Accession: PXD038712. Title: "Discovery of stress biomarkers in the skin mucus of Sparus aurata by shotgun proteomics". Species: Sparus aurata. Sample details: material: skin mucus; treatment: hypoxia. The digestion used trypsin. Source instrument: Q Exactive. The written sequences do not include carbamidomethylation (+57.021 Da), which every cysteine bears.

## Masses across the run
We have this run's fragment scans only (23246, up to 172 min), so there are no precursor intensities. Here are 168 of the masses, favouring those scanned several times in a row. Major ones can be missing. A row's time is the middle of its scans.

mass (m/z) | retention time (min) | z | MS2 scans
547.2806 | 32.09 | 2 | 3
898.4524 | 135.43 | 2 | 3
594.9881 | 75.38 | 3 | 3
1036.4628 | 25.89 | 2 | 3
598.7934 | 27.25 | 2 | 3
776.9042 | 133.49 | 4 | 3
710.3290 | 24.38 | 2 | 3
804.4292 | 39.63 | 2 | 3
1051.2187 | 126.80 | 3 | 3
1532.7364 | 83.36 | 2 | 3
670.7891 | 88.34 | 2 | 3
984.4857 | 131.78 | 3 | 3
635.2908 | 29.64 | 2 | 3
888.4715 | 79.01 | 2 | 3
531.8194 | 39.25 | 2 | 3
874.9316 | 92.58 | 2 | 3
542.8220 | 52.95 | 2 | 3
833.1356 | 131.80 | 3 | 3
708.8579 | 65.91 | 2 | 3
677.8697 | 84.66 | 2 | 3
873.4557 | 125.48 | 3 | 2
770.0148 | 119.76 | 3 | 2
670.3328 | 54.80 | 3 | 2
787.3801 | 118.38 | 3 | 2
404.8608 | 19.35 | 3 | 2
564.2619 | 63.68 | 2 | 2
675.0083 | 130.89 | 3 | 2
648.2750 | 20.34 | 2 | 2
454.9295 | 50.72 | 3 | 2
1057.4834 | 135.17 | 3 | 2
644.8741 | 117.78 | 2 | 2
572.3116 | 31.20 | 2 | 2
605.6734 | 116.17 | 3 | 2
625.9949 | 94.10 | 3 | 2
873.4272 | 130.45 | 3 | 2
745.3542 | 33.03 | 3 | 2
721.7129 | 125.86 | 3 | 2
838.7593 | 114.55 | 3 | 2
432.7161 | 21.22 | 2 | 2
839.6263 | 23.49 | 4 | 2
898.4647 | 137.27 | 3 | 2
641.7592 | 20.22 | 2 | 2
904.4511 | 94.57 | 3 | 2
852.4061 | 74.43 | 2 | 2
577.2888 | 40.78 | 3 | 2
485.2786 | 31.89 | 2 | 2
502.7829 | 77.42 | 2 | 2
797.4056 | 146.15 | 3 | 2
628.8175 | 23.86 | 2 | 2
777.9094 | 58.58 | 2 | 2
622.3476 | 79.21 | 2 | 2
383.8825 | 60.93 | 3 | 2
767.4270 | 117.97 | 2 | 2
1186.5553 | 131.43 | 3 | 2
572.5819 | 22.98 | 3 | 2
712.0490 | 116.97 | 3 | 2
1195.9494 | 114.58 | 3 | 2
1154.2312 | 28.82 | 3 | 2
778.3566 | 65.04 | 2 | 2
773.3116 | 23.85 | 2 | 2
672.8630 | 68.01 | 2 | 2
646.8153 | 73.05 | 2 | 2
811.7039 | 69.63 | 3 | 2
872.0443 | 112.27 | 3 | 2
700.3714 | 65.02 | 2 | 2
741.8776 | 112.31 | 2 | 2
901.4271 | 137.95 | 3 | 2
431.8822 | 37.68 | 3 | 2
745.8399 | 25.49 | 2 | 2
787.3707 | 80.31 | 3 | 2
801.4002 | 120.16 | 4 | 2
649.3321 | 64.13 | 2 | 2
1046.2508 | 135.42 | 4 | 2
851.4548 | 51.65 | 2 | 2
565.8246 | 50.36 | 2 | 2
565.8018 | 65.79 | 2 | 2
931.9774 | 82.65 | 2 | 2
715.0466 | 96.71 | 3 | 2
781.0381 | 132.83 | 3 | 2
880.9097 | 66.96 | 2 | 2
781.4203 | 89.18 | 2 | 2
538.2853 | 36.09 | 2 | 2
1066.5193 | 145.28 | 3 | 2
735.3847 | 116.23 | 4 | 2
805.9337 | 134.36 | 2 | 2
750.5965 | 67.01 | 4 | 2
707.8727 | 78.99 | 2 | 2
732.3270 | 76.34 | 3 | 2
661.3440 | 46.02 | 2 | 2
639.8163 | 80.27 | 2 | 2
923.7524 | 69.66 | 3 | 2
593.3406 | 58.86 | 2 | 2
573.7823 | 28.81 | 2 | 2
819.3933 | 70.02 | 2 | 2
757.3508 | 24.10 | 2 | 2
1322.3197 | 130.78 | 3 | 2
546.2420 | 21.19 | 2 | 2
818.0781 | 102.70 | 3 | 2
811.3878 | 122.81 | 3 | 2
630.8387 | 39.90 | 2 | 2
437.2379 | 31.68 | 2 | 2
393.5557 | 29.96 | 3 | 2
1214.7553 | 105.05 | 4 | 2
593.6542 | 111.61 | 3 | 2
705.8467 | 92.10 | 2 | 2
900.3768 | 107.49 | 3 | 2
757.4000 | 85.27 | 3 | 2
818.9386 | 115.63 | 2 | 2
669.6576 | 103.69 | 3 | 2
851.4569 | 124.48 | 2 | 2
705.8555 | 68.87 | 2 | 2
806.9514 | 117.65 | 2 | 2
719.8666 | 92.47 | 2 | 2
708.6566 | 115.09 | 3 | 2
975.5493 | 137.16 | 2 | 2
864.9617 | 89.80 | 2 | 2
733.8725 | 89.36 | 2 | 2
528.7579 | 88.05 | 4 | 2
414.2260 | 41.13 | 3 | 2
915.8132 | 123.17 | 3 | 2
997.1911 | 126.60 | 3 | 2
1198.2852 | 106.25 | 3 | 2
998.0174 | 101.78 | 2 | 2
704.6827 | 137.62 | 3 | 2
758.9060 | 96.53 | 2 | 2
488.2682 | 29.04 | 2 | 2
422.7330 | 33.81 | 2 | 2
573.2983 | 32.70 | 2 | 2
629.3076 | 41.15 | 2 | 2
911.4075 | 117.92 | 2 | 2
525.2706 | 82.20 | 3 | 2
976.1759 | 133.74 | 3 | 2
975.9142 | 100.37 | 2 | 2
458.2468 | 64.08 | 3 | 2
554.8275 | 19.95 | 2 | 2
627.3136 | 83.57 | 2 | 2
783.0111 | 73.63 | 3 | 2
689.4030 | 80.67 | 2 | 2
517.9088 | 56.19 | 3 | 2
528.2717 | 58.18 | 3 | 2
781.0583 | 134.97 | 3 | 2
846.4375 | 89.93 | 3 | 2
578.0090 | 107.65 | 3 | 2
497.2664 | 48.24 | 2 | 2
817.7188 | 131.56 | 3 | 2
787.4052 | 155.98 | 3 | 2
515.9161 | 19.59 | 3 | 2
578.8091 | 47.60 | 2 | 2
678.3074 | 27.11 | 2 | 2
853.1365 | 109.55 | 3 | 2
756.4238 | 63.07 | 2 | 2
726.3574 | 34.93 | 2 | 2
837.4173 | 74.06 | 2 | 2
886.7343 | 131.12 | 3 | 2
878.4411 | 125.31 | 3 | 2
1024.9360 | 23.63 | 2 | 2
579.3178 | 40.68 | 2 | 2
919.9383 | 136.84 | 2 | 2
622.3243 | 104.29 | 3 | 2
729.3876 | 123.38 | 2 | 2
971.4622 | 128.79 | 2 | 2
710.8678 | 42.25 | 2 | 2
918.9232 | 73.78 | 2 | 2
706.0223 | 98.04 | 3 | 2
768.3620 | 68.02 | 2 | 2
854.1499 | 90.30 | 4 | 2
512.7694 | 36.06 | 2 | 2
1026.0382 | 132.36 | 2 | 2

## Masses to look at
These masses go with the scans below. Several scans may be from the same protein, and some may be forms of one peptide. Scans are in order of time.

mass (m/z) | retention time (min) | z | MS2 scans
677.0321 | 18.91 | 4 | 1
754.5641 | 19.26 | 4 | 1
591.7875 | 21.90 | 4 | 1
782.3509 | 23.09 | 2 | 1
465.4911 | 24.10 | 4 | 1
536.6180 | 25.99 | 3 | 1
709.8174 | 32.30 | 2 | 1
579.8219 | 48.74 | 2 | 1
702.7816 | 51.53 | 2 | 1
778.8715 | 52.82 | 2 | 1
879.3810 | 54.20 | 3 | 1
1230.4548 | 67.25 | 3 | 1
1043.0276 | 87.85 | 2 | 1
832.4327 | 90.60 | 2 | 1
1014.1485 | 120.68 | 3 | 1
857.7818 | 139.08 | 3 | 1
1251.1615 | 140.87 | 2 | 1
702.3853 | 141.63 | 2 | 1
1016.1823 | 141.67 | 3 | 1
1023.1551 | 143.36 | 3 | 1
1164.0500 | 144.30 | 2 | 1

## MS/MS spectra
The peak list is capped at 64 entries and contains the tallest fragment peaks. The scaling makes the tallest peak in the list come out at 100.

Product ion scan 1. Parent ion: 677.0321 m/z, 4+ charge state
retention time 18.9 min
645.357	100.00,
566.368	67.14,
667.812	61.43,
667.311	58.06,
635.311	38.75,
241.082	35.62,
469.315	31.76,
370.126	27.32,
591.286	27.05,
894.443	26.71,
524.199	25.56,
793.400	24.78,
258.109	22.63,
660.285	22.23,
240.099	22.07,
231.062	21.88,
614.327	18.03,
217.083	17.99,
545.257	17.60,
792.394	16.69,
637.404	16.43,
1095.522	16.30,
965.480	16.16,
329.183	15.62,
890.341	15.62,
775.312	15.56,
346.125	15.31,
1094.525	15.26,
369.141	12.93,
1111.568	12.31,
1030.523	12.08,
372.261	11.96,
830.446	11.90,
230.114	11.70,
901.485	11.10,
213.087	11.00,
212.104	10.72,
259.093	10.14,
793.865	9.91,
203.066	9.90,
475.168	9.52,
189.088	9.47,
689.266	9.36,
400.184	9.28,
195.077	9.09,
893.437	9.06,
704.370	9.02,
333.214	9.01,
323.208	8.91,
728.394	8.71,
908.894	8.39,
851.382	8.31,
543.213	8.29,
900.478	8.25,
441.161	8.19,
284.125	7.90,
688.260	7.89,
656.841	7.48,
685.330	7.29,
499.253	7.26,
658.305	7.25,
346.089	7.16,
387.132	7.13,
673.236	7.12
Rank 1: KAESEDDDDDSEEESEEEAPPPKK
Chance of being right: 0.90
Source protein: Nucleolin (ncl, A0A671Z3U5)
What each peak is: y3 +PKK = 372.261 | y4 +P = 469.315 | y5 +P = 566.368 | y6 +A = 637.404 | y10 = 1111.568 | y12^2 +EE = 685.330 | b3 +KAE = 329.183 | b5 +SE = 545.257 | b6 +D = 660.285 | b7 +D = 775.312 | b8 +D = 890.341 | PPK internal = 323.208 | DDD internal = 346.089 | ESE internal = 346.125 | SEEE internal = 475.168
Probably mixed in: QEEATM[Oxidation]PSQSVK (2+, m/z 675.81): b2 = 258.109 | y3 = 333.214 | y6 = 645.357 | y7 = 792.394 | y8 = 893.437

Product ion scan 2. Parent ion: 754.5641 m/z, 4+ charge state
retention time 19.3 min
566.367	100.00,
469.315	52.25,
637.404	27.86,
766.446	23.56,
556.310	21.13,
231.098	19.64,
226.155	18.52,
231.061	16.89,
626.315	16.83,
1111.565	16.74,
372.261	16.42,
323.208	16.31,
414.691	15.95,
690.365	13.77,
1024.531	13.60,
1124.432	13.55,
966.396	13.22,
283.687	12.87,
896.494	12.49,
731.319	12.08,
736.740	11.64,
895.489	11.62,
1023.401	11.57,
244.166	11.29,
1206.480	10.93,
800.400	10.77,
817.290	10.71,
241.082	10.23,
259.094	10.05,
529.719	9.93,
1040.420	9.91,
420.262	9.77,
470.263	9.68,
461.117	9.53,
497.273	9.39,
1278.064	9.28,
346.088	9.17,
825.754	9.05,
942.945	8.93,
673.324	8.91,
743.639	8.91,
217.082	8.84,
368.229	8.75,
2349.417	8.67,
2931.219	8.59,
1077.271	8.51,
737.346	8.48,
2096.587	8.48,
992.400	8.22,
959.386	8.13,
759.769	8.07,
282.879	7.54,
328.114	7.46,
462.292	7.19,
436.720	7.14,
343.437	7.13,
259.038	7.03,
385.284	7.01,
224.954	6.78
Rank 1: AAPAKAEESDDDDDDDDESEEEAPPPKK
Chance of being right: 0.90
Source protein: Nucleolin (ncl, A0A671Z3U5)
What each peak is: y3 +PKK = 372.261 | y4 +P = 469.315 | y5 +P = 566.367 | y5^2 = 283.687 | y6 +A = 637.404 | y7 +E = 766.446 | y8 +E = 895.489 | y9 +E = 1024.531 | y10 +S = 1111.565 | y18^2 = 1023.401 | y20^2 +SD = 1124.432 | PPK internal = 323.208 | DDD internal = 346.088 | APAK internal = 368.229 | PPPK internal = 420.262 | DDDD internal = 461.117 | PAKAE internal = 497.273 | PAKAEE internal = 626.315 | y8 isotope = 896.494

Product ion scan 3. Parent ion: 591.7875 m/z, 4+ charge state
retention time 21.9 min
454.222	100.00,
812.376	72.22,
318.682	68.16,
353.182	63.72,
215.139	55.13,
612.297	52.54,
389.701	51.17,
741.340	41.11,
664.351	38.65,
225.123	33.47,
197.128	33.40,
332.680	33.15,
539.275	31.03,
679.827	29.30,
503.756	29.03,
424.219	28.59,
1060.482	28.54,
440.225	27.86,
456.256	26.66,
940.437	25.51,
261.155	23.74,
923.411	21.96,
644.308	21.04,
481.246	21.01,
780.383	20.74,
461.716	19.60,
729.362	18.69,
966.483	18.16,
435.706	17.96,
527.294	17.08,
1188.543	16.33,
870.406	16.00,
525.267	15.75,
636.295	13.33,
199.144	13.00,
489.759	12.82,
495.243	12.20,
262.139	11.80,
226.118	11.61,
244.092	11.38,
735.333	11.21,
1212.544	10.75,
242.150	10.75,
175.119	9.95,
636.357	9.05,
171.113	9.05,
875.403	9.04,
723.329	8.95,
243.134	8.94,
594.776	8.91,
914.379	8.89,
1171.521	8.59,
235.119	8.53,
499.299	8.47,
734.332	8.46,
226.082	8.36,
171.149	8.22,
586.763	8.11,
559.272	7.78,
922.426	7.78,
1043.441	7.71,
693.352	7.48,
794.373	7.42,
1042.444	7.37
Rank 1: AIRDAHNEVAVQGQCRPEADK
Chance of being right: 0.90
Source protein: Ubiquitin carboxyl-terminal hydrolase (UCHL1, A0A671YXK2)
What each peak is: y2 +DK = 262.139 | y5 +PEA = 559.272 | y7 +CR = 875.403 | y9 +GQ = 1060.482 | y10 +Q = 1188.543 | y10^2 = 594.776 | y11^2 +V = 644.308 | y12^2 +A = 679.827 | y13^2 +V = 729.362 | b4 = 456.256 | b5 +A = 527.294 | b6 +H = 664.351 | b6^2 = 332.680 | b7^2 +N = 389.701 | b8^2 +E = 454.222 | b9^2 +V = 503.756 | b10^2 +A = 539.275 | y10-NH3 = 1171.521 | b9-NH3^2 = 495.243 | a5 = 499.299 | a6 = 636.357

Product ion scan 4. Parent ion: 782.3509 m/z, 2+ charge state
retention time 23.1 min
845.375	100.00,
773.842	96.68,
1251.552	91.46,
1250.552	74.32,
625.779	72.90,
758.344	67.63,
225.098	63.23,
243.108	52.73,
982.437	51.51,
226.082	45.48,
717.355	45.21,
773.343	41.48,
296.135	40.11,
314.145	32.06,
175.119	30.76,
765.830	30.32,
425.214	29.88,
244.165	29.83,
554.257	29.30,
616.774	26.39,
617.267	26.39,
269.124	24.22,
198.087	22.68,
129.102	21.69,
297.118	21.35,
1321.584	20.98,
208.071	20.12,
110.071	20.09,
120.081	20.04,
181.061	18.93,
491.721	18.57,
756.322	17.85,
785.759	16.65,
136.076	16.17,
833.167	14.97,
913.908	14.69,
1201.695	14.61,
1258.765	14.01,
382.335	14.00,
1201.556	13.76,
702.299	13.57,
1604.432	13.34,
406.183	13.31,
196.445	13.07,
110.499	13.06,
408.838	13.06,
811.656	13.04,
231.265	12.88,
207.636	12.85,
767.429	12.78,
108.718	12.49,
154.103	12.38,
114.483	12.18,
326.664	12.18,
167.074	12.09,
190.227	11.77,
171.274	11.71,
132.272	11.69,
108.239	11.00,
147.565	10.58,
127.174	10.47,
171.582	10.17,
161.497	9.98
Rank 1: QNAPGNHSGFEYSR
Chance of being right: 0.99
Source protein: Cystathionine gamma-lyase (CTH, A0A671Z3I2)
What each peak is: y1 +R = 175.119 | y3 +YS = 425.214 | y4 +E = 554.257 | y6 +GF = 758.344 | y7 +S = 845.375 | y8 +H = 982.437 | y8^2 = 491.721 | y11 +PGN = 1250.552 | y11^2 = 625.779 | y12 +A = 1321.584 | b2 +QN = 243.108 | b3 +A = 314.145 | y11-H2O^2 = 616.774 | y11-NH3^2 = 617.267 | b2-H2O = 225.098 | b2-NH3 = 226.082 | b3-H2O = 296.135 | b3-NH3 = 297.118 | b7-NH3 = 702.299 | precursor-H2O^2 = 773.343 | precursor-NH3^2 = 773.842 | PGN internal = 269.124 | PGNH internal = 406.183 | immonium H = 110.071 | immonium F = 120.081 | immonium Y = 136.076 | y11 isotope = 1251.552

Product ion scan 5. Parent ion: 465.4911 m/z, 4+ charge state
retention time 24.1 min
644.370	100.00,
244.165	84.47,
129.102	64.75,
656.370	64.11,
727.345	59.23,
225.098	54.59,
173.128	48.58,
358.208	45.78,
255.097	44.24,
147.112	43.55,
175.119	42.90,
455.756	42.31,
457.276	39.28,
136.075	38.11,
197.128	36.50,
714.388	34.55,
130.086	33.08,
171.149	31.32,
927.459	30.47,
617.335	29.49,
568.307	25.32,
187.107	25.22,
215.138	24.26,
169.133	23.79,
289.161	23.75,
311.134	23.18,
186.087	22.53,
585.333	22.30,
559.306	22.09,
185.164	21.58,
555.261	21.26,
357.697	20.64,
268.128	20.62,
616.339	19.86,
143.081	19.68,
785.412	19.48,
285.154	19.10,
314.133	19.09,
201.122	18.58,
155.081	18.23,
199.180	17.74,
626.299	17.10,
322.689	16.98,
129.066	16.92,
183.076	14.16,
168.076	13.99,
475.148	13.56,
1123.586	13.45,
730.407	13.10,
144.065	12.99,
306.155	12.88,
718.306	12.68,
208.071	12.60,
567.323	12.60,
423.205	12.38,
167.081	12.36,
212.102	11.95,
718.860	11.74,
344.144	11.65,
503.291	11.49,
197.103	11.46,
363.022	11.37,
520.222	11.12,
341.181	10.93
Rank 1: VVSHPSEPVSITAHENR
Chance of being right: 0.99
Source protein: Striatin 4 (STRN4, A0A671W213)
What each peak is: y1 +R = 175.119 | y2 +N = 289.161 | y4 +HE = 555.261 | y5 +A = 626.299 | y6 +T = 727.345 | y8 +SI = 927.459 | y10 +PV = 1123.586 | y13^2 +PSE = 718.860 | a2 = 171.149

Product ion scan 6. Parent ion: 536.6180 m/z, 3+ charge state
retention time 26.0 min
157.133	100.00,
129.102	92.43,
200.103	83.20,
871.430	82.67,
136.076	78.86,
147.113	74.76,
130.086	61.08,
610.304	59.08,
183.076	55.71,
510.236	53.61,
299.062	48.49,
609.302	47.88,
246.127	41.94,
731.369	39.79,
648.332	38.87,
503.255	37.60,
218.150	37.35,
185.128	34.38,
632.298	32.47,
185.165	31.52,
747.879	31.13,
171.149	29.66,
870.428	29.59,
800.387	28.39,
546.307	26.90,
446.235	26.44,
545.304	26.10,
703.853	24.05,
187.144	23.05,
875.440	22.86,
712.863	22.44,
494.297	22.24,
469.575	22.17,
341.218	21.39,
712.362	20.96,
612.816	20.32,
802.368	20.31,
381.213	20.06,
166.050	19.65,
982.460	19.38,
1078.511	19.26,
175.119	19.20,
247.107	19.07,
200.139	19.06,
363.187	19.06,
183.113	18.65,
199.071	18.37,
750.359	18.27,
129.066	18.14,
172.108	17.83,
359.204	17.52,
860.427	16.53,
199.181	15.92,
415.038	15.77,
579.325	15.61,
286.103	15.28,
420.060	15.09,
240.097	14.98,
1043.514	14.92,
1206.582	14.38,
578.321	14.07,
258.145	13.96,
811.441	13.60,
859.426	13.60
Rank 1: LAQATQERTDLYAK
Chance of being right: 0.99
Source protein: Structural maintenance of chromosomes protein (SMC3, A0A671VZ42)
What each peak is: y1 +K = 147.113 | y2 +A = 218.150 | y3 +Y = 381.213 | y4 +L = 494.297 | y10^2 = 612.816 | y11^2 +A = 648.332 | y12^2 +Q = 712.362 | y13^2 +A = 747.879 | b2 +LA = 185.128 | b13^2 = 731.369 | y1-H2O = 129.102 | y1-NH3 = 130.086 | y2-H2O = 200.139 | y12-NH3^2 = 703.853 | a2 = 157.133 | immonium Y = 136.076 | y12^2 isotope = 712.863

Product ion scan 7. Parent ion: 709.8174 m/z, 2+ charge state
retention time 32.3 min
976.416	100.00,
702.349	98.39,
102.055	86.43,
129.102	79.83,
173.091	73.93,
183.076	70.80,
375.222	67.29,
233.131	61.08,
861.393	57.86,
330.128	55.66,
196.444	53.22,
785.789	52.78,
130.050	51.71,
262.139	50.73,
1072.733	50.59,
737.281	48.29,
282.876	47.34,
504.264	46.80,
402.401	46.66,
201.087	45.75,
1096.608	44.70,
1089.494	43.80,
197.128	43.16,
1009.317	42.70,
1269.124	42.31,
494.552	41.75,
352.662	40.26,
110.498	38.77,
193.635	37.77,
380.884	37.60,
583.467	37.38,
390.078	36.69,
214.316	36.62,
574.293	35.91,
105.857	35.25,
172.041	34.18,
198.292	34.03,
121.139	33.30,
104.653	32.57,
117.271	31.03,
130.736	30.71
Rank 1: EAELDNNEELDK
Chance of being right: 0.99
Source protein: Lissencephaly-1 homolog (pafah1b1, A0A671X6F5)
What each peak is: y2 +DK = 262.139 | y3 +L = 375.222 | y4 +E = 504.264 | y7 +NNE = 861.393 | y8 +D = 976.416 | y9 +L = 1089.494 | b2 +EA = 201.087 | b3 +E = 330.128 | y1-H2O = 129.102 | b2-H2O = 183.076 | a1 = 102.055 | a2 = 173.091

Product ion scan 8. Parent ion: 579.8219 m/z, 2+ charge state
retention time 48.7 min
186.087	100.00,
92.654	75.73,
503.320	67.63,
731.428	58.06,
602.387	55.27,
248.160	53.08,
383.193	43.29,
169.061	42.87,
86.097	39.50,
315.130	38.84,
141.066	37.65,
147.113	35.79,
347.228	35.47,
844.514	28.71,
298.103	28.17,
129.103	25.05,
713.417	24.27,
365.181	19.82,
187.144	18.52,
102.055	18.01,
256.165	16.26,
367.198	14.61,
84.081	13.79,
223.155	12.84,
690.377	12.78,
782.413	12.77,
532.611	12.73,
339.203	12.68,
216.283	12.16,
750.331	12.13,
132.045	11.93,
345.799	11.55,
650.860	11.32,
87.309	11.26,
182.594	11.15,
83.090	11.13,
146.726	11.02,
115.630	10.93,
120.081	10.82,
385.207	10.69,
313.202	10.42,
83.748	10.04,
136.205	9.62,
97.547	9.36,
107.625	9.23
Rank 1: ANELEVGVVTK
Chance of being right: 0.99
Source protein: Proteasome subunit alpha type (LOC115597562, A0A671UPK0)
What each peak is: y1 +K = 147.113 | y2 +T = 248.160 | y3 +V = 347.228 | y5 +GV = 503.320 | y6 +V = 602.387 | y7 +E = 731.428 | y8 +L = 844.514 | b2 +AN = 186.087 | b3 +E = 315.130 | y1-H2O = 129.103 | y7-H2O = 713.417 | b2-NH3 = 169.061 | b3-NH3 = 298.103 | VGV internal = 256.165 | EVGV internal = 385.207 | immonium K-NH3 = 84.081 | immonium L/I = 86.097 | immonium E = 102.055

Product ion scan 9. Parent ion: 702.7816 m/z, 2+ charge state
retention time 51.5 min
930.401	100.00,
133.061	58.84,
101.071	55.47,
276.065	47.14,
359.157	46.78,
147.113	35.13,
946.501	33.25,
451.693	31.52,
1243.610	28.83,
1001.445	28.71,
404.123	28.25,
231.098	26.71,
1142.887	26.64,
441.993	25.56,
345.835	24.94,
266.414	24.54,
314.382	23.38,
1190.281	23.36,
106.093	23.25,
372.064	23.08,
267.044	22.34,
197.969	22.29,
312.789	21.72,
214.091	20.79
Rank 1: DCQAPDTFCYK
Chance of being right: 0.90
Source protein: Parvalbumin (pvalb9, A0A671W391)
What each peak is: y1 +K = 147.113 | y7 = 930.401 | y8 +A = 1001.445 | b2 +DC = 276.065 | b3 +Q = 404.123 | immonium Q = 101.071

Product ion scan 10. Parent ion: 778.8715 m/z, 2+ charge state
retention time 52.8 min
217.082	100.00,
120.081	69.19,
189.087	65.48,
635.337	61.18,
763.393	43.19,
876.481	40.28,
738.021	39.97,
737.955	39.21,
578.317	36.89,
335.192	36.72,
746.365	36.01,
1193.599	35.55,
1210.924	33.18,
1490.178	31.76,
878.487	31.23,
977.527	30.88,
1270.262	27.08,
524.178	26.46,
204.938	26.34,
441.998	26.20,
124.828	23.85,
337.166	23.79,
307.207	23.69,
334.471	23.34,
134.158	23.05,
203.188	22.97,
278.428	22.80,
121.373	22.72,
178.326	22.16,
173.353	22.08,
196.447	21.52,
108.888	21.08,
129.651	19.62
Rank 1: SEFDTTLQGTAASTK
Chance of being right: 0.90
Source protein: Exocyst complex component 7 (EXOC7, A0A671XPM6)
What each peak is: y3 +STK = 335.192 | y6 +TAA = 578.317 | y7 +G = 635.337 | y8 +Q = 763.393 | y9 +L = 876.481 | y10 +T = 977.527 | y12 +DT = 1193.599 | b2 +SE = 217.082 | y8-NH3 = 746.365 | a2 = 189.087 | immonium F = 120.081

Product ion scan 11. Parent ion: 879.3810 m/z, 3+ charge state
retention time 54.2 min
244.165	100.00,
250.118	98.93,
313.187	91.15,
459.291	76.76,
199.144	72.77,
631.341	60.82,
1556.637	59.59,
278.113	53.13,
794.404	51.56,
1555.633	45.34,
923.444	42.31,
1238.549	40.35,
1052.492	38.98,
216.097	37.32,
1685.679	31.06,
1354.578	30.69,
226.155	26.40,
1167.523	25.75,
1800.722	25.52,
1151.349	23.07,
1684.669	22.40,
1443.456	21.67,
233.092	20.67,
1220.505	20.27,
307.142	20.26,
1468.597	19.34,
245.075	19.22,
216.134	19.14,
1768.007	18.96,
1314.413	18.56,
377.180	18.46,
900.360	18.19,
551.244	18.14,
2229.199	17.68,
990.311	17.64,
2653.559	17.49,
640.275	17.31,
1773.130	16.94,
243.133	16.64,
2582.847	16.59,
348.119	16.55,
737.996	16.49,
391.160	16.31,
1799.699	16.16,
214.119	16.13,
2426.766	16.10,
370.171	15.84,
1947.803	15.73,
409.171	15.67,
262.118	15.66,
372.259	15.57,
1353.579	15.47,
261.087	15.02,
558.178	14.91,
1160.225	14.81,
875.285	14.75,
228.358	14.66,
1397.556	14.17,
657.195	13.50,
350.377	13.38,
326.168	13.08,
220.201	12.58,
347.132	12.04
Rank 1: VVNYSQFNESDDADEEYGDSKPK
Chance of being right: 0.99
Source protein: Nuclear casein kinase and cyclin-dependent kinase substrate 1a (NUCKS1, A0A671VQ58)
What each peak is: y2 +PK = 244.165 | y3 +K = 372.259 | y4 +S = 459.291 | y6 +GD = 631.341 | y7 +Y = 794.404 | y8 +E = 923.444 | y9 +E = 1052.492 | y10 +D = 1167.523 | y11 +A = 1238.549 | y12 +D = 1353.579 | y13 +D = 1468.597 | y14 +S = 1555.633 | y15 +E = 1684.669 | b2 +VV = 199.144 | b3 +N = 313.187 | y2-H2O = 226.155 | VN internal = 214.119 | SQ internal = 216.097 | SK internal = 216.134 | DE internal = 245.075 | NY-CO internal = 250.118 | FN internal = 262.118 | NY internal = 278.113 | VNY internal = 377.180 | FNE internal = 391.160 | y14 isotope = 1556.637 | y15 isotope = 1685.679

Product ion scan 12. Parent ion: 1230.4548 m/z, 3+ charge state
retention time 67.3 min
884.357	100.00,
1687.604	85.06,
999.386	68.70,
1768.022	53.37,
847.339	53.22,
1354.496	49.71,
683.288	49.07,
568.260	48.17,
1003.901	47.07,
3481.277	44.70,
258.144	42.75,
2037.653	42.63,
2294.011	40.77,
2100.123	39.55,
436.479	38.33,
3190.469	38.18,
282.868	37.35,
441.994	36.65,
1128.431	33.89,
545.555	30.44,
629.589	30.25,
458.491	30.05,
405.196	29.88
Rank 1: SKNDSAEDFGSDEEDNDFGEEEDEDGGSDYEEK
Chance of being right: 0.90
Source protein: Nuclear casein kinase and cyclin-dependent kinase substrate 1a (NUCKS1, A0A671VQ58)
What each peak is: y3 +EEK = 405.196 | y4 +Y = 568.260 | y5 +D = 683.288 | y8 +GGS = 884.357 | y9 +D = 999.386 | y10 +E = 1128.431 | y15 = 1687.604 | b8 = 847.339 | y2-H2O = 258.144 | y12-H2O = 1354.496

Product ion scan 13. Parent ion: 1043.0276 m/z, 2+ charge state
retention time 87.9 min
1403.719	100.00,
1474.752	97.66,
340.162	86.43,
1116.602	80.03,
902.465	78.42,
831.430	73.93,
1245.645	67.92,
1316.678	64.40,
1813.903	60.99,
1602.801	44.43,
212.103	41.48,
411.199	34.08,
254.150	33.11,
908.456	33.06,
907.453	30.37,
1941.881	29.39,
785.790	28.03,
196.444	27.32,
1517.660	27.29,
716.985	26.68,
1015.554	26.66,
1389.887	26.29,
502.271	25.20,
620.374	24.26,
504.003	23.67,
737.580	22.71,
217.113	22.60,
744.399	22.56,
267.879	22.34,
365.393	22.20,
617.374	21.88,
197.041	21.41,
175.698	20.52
Rank 1: GTIPNQASAETLASLEQAQR
Chance of being right: 0.99
Source protein: Tight junction protein 3 (tjp3, A0A671U5G7)
What each peak is: y4 = 502.271 | y6 +LE = 744.399 | y7 +S = 831.430 | y8 +A = 902.465 | y9 +L = 1015.554 | y10 +T = 1116.602 | y11 +E = 1245.645 | y12 +A = 1316.678 | y13 +S = 1403.719 | y14 +A = 1474.752 | y15 +Q = 1602.801 | y17 +PN = 1813.903 | y17^2 = 907.453 | b3-H2O = 254.150 | PN internal = 212.103 | PNQ internal = 340.162 | PNQA internal = 411.199

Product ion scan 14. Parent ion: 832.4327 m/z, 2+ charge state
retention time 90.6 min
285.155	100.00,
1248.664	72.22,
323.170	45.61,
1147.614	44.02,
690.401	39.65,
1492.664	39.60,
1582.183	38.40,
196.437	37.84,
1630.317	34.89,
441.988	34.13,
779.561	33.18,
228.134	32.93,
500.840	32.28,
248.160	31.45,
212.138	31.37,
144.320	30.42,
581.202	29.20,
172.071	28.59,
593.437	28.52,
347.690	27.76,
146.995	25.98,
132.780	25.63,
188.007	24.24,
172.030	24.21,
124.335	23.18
Rank 1: INGMTTENLSLLETK
Chance of being right: 0.90
Source protein: Tight junction protein 3 (tjp3, A0A671U5G7)
What each peak is: y2 +TK = 248.160 | y6 = 690.401 | y10 = 1147.614 | y11 +T = 1248.664 | b2 +IN = 228.134 | b3 +G = 285.155

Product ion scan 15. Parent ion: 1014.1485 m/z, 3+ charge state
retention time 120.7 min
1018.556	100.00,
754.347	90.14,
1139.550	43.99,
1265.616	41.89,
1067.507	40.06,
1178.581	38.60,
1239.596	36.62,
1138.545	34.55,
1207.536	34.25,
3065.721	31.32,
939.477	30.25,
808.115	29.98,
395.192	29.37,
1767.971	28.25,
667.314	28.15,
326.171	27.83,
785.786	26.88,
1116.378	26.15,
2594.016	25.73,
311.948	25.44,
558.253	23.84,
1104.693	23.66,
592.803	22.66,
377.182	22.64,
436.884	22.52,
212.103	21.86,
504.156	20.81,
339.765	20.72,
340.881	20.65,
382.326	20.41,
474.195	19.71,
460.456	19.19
Rank 1: EAYTEHIFTDPLGAQQTAEALSNYSQR
Chance of being right: 0.60
Source protein: C-Jun-amino-terminal kinase-interacting protein 4 (SPAG9, A0A671VZD7), if the peptide is right
What each peak is: y5 = 667.314 | y6 +S = 754.347 | y9 +EAL = 1067.507 | y10 +A = 1138.545 | y11 +T = 1239.596 | b10 = 1207.536 | DPL internal = 326.171 | y10 isotope = 1139.550

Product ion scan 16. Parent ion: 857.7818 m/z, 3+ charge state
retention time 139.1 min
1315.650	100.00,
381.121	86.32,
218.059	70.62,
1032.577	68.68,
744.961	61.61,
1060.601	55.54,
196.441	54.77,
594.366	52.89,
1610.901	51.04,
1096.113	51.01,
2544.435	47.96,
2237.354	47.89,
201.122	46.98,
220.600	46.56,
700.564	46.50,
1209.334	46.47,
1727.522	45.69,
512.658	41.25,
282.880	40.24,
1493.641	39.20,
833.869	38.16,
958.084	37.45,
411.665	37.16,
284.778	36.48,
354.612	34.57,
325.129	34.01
Rank 1: CGYAGSNFPEHIFPALVGRPIIR
Chance of being right: 0.60
Source protein: Actin-related protein 2 (ACTR2, A0A671XDG4), if the peptide is right
What each peak is: y13^2 = 744.961 | y19^2 = 1060.601 | y20^2 +A = 1096.113 | b2 +CG = 218.059 | b3 +Y = 381.121

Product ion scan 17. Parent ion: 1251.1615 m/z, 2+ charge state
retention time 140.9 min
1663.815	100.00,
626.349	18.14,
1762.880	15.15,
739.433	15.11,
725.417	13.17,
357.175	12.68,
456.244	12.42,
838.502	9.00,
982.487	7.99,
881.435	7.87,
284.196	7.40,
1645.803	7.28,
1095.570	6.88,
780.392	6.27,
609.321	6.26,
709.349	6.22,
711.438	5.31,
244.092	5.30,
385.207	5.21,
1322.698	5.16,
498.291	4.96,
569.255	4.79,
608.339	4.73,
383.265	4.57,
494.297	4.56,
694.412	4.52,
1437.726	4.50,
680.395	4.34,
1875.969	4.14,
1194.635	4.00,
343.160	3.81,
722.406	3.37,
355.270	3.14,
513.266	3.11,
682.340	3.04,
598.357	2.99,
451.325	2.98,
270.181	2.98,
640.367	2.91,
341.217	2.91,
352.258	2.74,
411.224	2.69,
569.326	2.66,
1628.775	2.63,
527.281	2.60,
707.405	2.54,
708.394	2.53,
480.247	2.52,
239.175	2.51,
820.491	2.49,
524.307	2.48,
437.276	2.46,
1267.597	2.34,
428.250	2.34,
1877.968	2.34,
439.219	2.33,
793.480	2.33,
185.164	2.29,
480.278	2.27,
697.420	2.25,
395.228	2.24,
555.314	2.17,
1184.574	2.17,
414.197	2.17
Rank 1: IGLVDQLVPEDQVLTTATQTMTK
Chance of being right: 0.75
What each peak is: y4 = 480.247 | y6 +TQ = 709.349 | y7 +A = 780.392 | y8 +T = 881.435 | y9 +T = 982.487 | y10 +L = 1095.570 | y11 +V = 1194.635 | y12 +Q = 1322.698 | y13 +D = 1437.726 | y15 +PE = 1663.815 | y16 +V = 1762.880 | y17 +L = 1875.969 | b3 +IGL = 284.196 | b4 +V = 383.265 | b5 +D = 498.291 | b6 +Q = 626.349 | b7 +L = 739.433 | b8 +V = 838.502 | y15-H2O = 1645.803 | b5-H2O = 480.278 | b6-H2O = 608.339 | b6-NH3 = 609.321 | b7-NH3 = 722.406 | b8-H2O = 820.491 | a4 = 355.270 | a6 = 598.357 | a7 = 711.438 | DQ internal = 244.092 | GLV internal = 270.181 | QLV internal = 341.217 | VDQ internal = 343.160 | DQL internal = 357.175 | GLVD internal = 385.207 | LVDQ internal = 456.244 | PEDQV internal = 569.255 | PEDQVL internal = 682.340

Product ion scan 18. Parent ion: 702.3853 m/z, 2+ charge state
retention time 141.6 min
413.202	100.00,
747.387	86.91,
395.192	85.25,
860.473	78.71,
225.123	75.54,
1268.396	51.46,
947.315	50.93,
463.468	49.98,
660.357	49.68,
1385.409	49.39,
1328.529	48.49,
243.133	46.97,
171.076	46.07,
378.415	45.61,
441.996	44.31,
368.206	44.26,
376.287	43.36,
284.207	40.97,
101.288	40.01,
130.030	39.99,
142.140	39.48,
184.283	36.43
Rank 1: [Acetyl]-SLTSILSAEAIEK
Chance of being right: 0.90
Source protein: Parvalbumin (pvalb9, A0A671W391)
What each peak is: y6 = 660.357 | y7 +S = 747.387 | y8 +L = 860.473 | b2 +[Acetyl]-SL = 243.133 | b2-H2O = 225.123 | b4-H2O = 413.202

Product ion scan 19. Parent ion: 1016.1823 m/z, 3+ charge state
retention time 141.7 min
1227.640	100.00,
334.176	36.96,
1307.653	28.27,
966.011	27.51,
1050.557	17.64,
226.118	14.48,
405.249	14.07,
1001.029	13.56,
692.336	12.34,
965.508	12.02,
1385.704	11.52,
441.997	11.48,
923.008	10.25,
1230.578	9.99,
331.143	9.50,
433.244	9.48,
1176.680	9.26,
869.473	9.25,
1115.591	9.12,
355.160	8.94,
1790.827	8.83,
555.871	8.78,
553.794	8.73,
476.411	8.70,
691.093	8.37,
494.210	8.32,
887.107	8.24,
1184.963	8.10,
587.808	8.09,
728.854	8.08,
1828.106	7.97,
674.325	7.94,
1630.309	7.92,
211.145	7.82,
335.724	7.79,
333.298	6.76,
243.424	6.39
Rank 1: LGYVCPQEVAPQLQQFIRPWCTSLR
Chance of being right: 0.90
Source protein: Transportin 2 (LOC115575248, A0A671WT06)
What each peak is: y15^2 = 965.508 | y16^2 +A = 1001.029 | y17^2 +V = 1050.557 | y20^2 +PQE = 1227.640 | y21^2 +C = 1307.653 | b3 +LGY = 334.176 | b4 +V = 433.244 | a4 = 405.249 | PQ internal = 226.118 | PQE internal = 355.160 | y15^2 isotope = 966.011

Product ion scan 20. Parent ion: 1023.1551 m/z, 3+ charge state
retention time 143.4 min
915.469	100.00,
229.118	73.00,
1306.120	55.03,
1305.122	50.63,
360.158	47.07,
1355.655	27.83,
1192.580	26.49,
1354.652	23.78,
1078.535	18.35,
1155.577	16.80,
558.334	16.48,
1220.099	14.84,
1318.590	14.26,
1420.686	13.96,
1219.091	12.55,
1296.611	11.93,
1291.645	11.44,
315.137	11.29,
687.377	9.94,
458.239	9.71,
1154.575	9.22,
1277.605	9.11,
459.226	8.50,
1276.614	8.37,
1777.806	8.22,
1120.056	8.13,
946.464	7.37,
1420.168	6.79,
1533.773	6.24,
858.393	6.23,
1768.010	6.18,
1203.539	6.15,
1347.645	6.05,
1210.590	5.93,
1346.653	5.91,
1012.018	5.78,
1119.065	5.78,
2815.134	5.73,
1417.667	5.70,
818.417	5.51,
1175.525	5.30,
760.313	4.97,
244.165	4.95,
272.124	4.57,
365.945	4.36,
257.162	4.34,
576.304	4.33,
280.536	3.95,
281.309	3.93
Rank 1: DLMVGDEASELRSMLEVNYPMENGIVR
Chance of being right: 0.99
Source protein: Actin-related protein 2 (ACTR2, A0A671XDG4)
What each peak is: y5 = 558.334 | y6 +E = 687.377 | y7 +M = 818.417 | y8 +P = 915.469 | y8^2 = 458.239 | y9 +Y = 1078.535 | y10 +N = 1192.580 | y11 +V = 1291.645 | y12 +E = 1420.686 | y13 +L = 1533.773 | y20^2 = 1154.575 | y21^2 +E = 1219.091 | y22^2 +D = 1276.614 | y23^2 +G = 1305.122 | y24^2 +V = 1354.652 | y25^2 +M = 1420.168 | b2 +DL = 229.118 | b3 +M = 360.158 | b4 +V = 459.226 | b7 +GDE = 760.313 | y2-NH3 = 257.162 | y21-NH3^2 = 1210.590 | y23-NH3^2 = 1296.611 | VGD internal = 272.124

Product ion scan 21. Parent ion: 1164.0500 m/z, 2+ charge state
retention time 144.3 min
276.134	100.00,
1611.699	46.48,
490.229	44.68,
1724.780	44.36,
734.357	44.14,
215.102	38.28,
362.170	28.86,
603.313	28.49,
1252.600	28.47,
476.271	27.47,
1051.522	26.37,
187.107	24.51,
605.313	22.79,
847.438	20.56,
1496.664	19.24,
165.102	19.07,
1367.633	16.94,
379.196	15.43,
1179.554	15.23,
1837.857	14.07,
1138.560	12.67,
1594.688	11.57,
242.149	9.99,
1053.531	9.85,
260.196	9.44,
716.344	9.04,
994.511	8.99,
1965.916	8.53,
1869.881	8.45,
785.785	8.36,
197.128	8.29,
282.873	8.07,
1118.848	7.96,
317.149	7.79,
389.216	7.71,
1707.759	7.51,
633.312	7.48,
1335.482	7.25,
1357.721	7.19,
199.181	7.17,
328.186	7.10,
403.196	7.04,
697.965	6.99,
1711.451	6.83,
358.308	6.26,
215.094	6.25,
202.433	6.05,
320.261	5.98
Rank 1: DVFQILDEDNSGFIEESELK
Chance of being right: 0.99
Source protein: Parvalbumin (pvalb9, A0A671W391)
What each peak is: y2 +LK = 260.196 | y4 +SE = 476.271 | y5 +E = 605.313 | y6 +E = 734.357 | y7 +I = 847.438 | y8 +F = 994.511 | y9 +G = 1051.522 | y10 +S = 1138.560 | y11 +N = 1252.600 | y12 +D = 1367.633 | y13 +E = 1496.664 | y14 +D = 1611.699 | y15 +L = 1724.780 | y16 +I = 1837.857 | y17 +Q = 1965.916 | b2 +DV = 215.102 | b3 +F = 362.170 | b4 +Q = 490.229 | b5 +I = 603.313 | y6-H2O = 716.344 | y15-NH3 = 1707.759 | a2 = 187.107 | QI internal = 242.149 | FQ internal = 276.134 | FQI internal = 389.216

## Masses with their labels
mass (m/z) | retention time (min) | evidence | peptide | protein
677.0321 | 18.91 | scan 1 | KAESEDDDDDSEEESEEEAPPPKK | ncl
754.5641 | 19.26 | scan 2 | AAPAKAEESDDDDDDDDESEEEAPPPKK | ncl
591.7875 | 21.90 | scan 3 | AIRDAHNEVAVQGQCRPEADK | UCHL1
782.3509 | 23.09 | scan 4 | QNAPGNHSGFEYSR | CTH
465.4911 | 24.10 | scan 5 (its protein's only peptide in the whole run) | VVSHPSEPVSITAHENR | STRN4 (rests on one peptide)
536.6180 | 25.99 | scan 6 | LAQATQERTDLYAK | SMC3
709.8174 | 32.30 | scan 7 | EAELDNNEELDK | pafah1b1
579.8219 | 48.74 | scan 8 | ANELEVGVVTK | Proteasome subunit alpha type (A0A671UPK0)
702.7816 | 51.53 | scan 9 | DCQAPDTFCYK | pvalb9
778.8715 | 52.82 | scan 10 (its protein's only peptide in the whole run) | SEFDTTLQGTAASTK | EXOC7 (rests on one peptide)
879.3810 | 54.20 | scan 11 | VVNYSQFNESDDADEEYGDSKPK | NUCKS1
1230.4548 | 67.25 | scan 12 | SKNDSAEDFGSDEEDNDFGEEEDEDGGSDYEEK | NUCKS1
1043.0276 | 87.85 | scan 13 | GTIPNQASAETLASLEQAQR | tjp3
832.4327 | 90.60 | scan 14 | INGMTTENLSLLETK | tjp3
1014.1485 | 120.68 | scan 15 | EAYTEHIFTDPLGAQQTAEALSNYSQR (uncertain) | SPAG9, if the peptide is right
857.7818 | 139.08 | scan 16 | CGYAGSNFPEHIFPALVGRPIIR (uncertain) | ACTR2, if the peptide is right
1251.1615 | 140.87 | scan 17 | IGLVDQLVPEDQVLTTATQTMTK (uncertain) | -
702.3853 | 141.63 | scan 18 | [Acetyl]-SLTSILSAEAIEK | pvalb9
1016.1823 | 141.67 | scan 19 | LGYVCPQEVAPQLQQFIRPWCTSLR | Transportin 2 (A0A671WT06)
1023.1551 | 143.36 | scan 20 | DLMVGDEASELRSMLEVNYPMENGIVR | ACTR2
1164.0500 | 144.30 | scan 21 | DVFQILDEDNSGFIEESELK | pvalb9

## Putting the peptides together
- Scans 1 and 2: 2 peptides of Nucleolin (ncl, A0A671Z3U5). These scans cover residues 66-89 and 101-128 of its 694 residues.
- Scans 9, 18 and 21: 3 peptides of Parvalbumin (pvalb9, A0A671W391). These scans cover residues 2-14, 18-28 and 46-65 of its 124 residues.
- Scans 11 and 12: 2 peptides of Nuclear casein kinase and cyclin-dependent kinase substrate 1a (NUCKS1, A0A671VQ58). These scans cover residues 10-32 and 63-95 of its 303 residues.
- Scans 13 and 14: 2 peptides of Tight junction protein 3 (tjp3, A0A671U5G7). These scans cover residues 257-271 and 847-866 of its 1339 residues.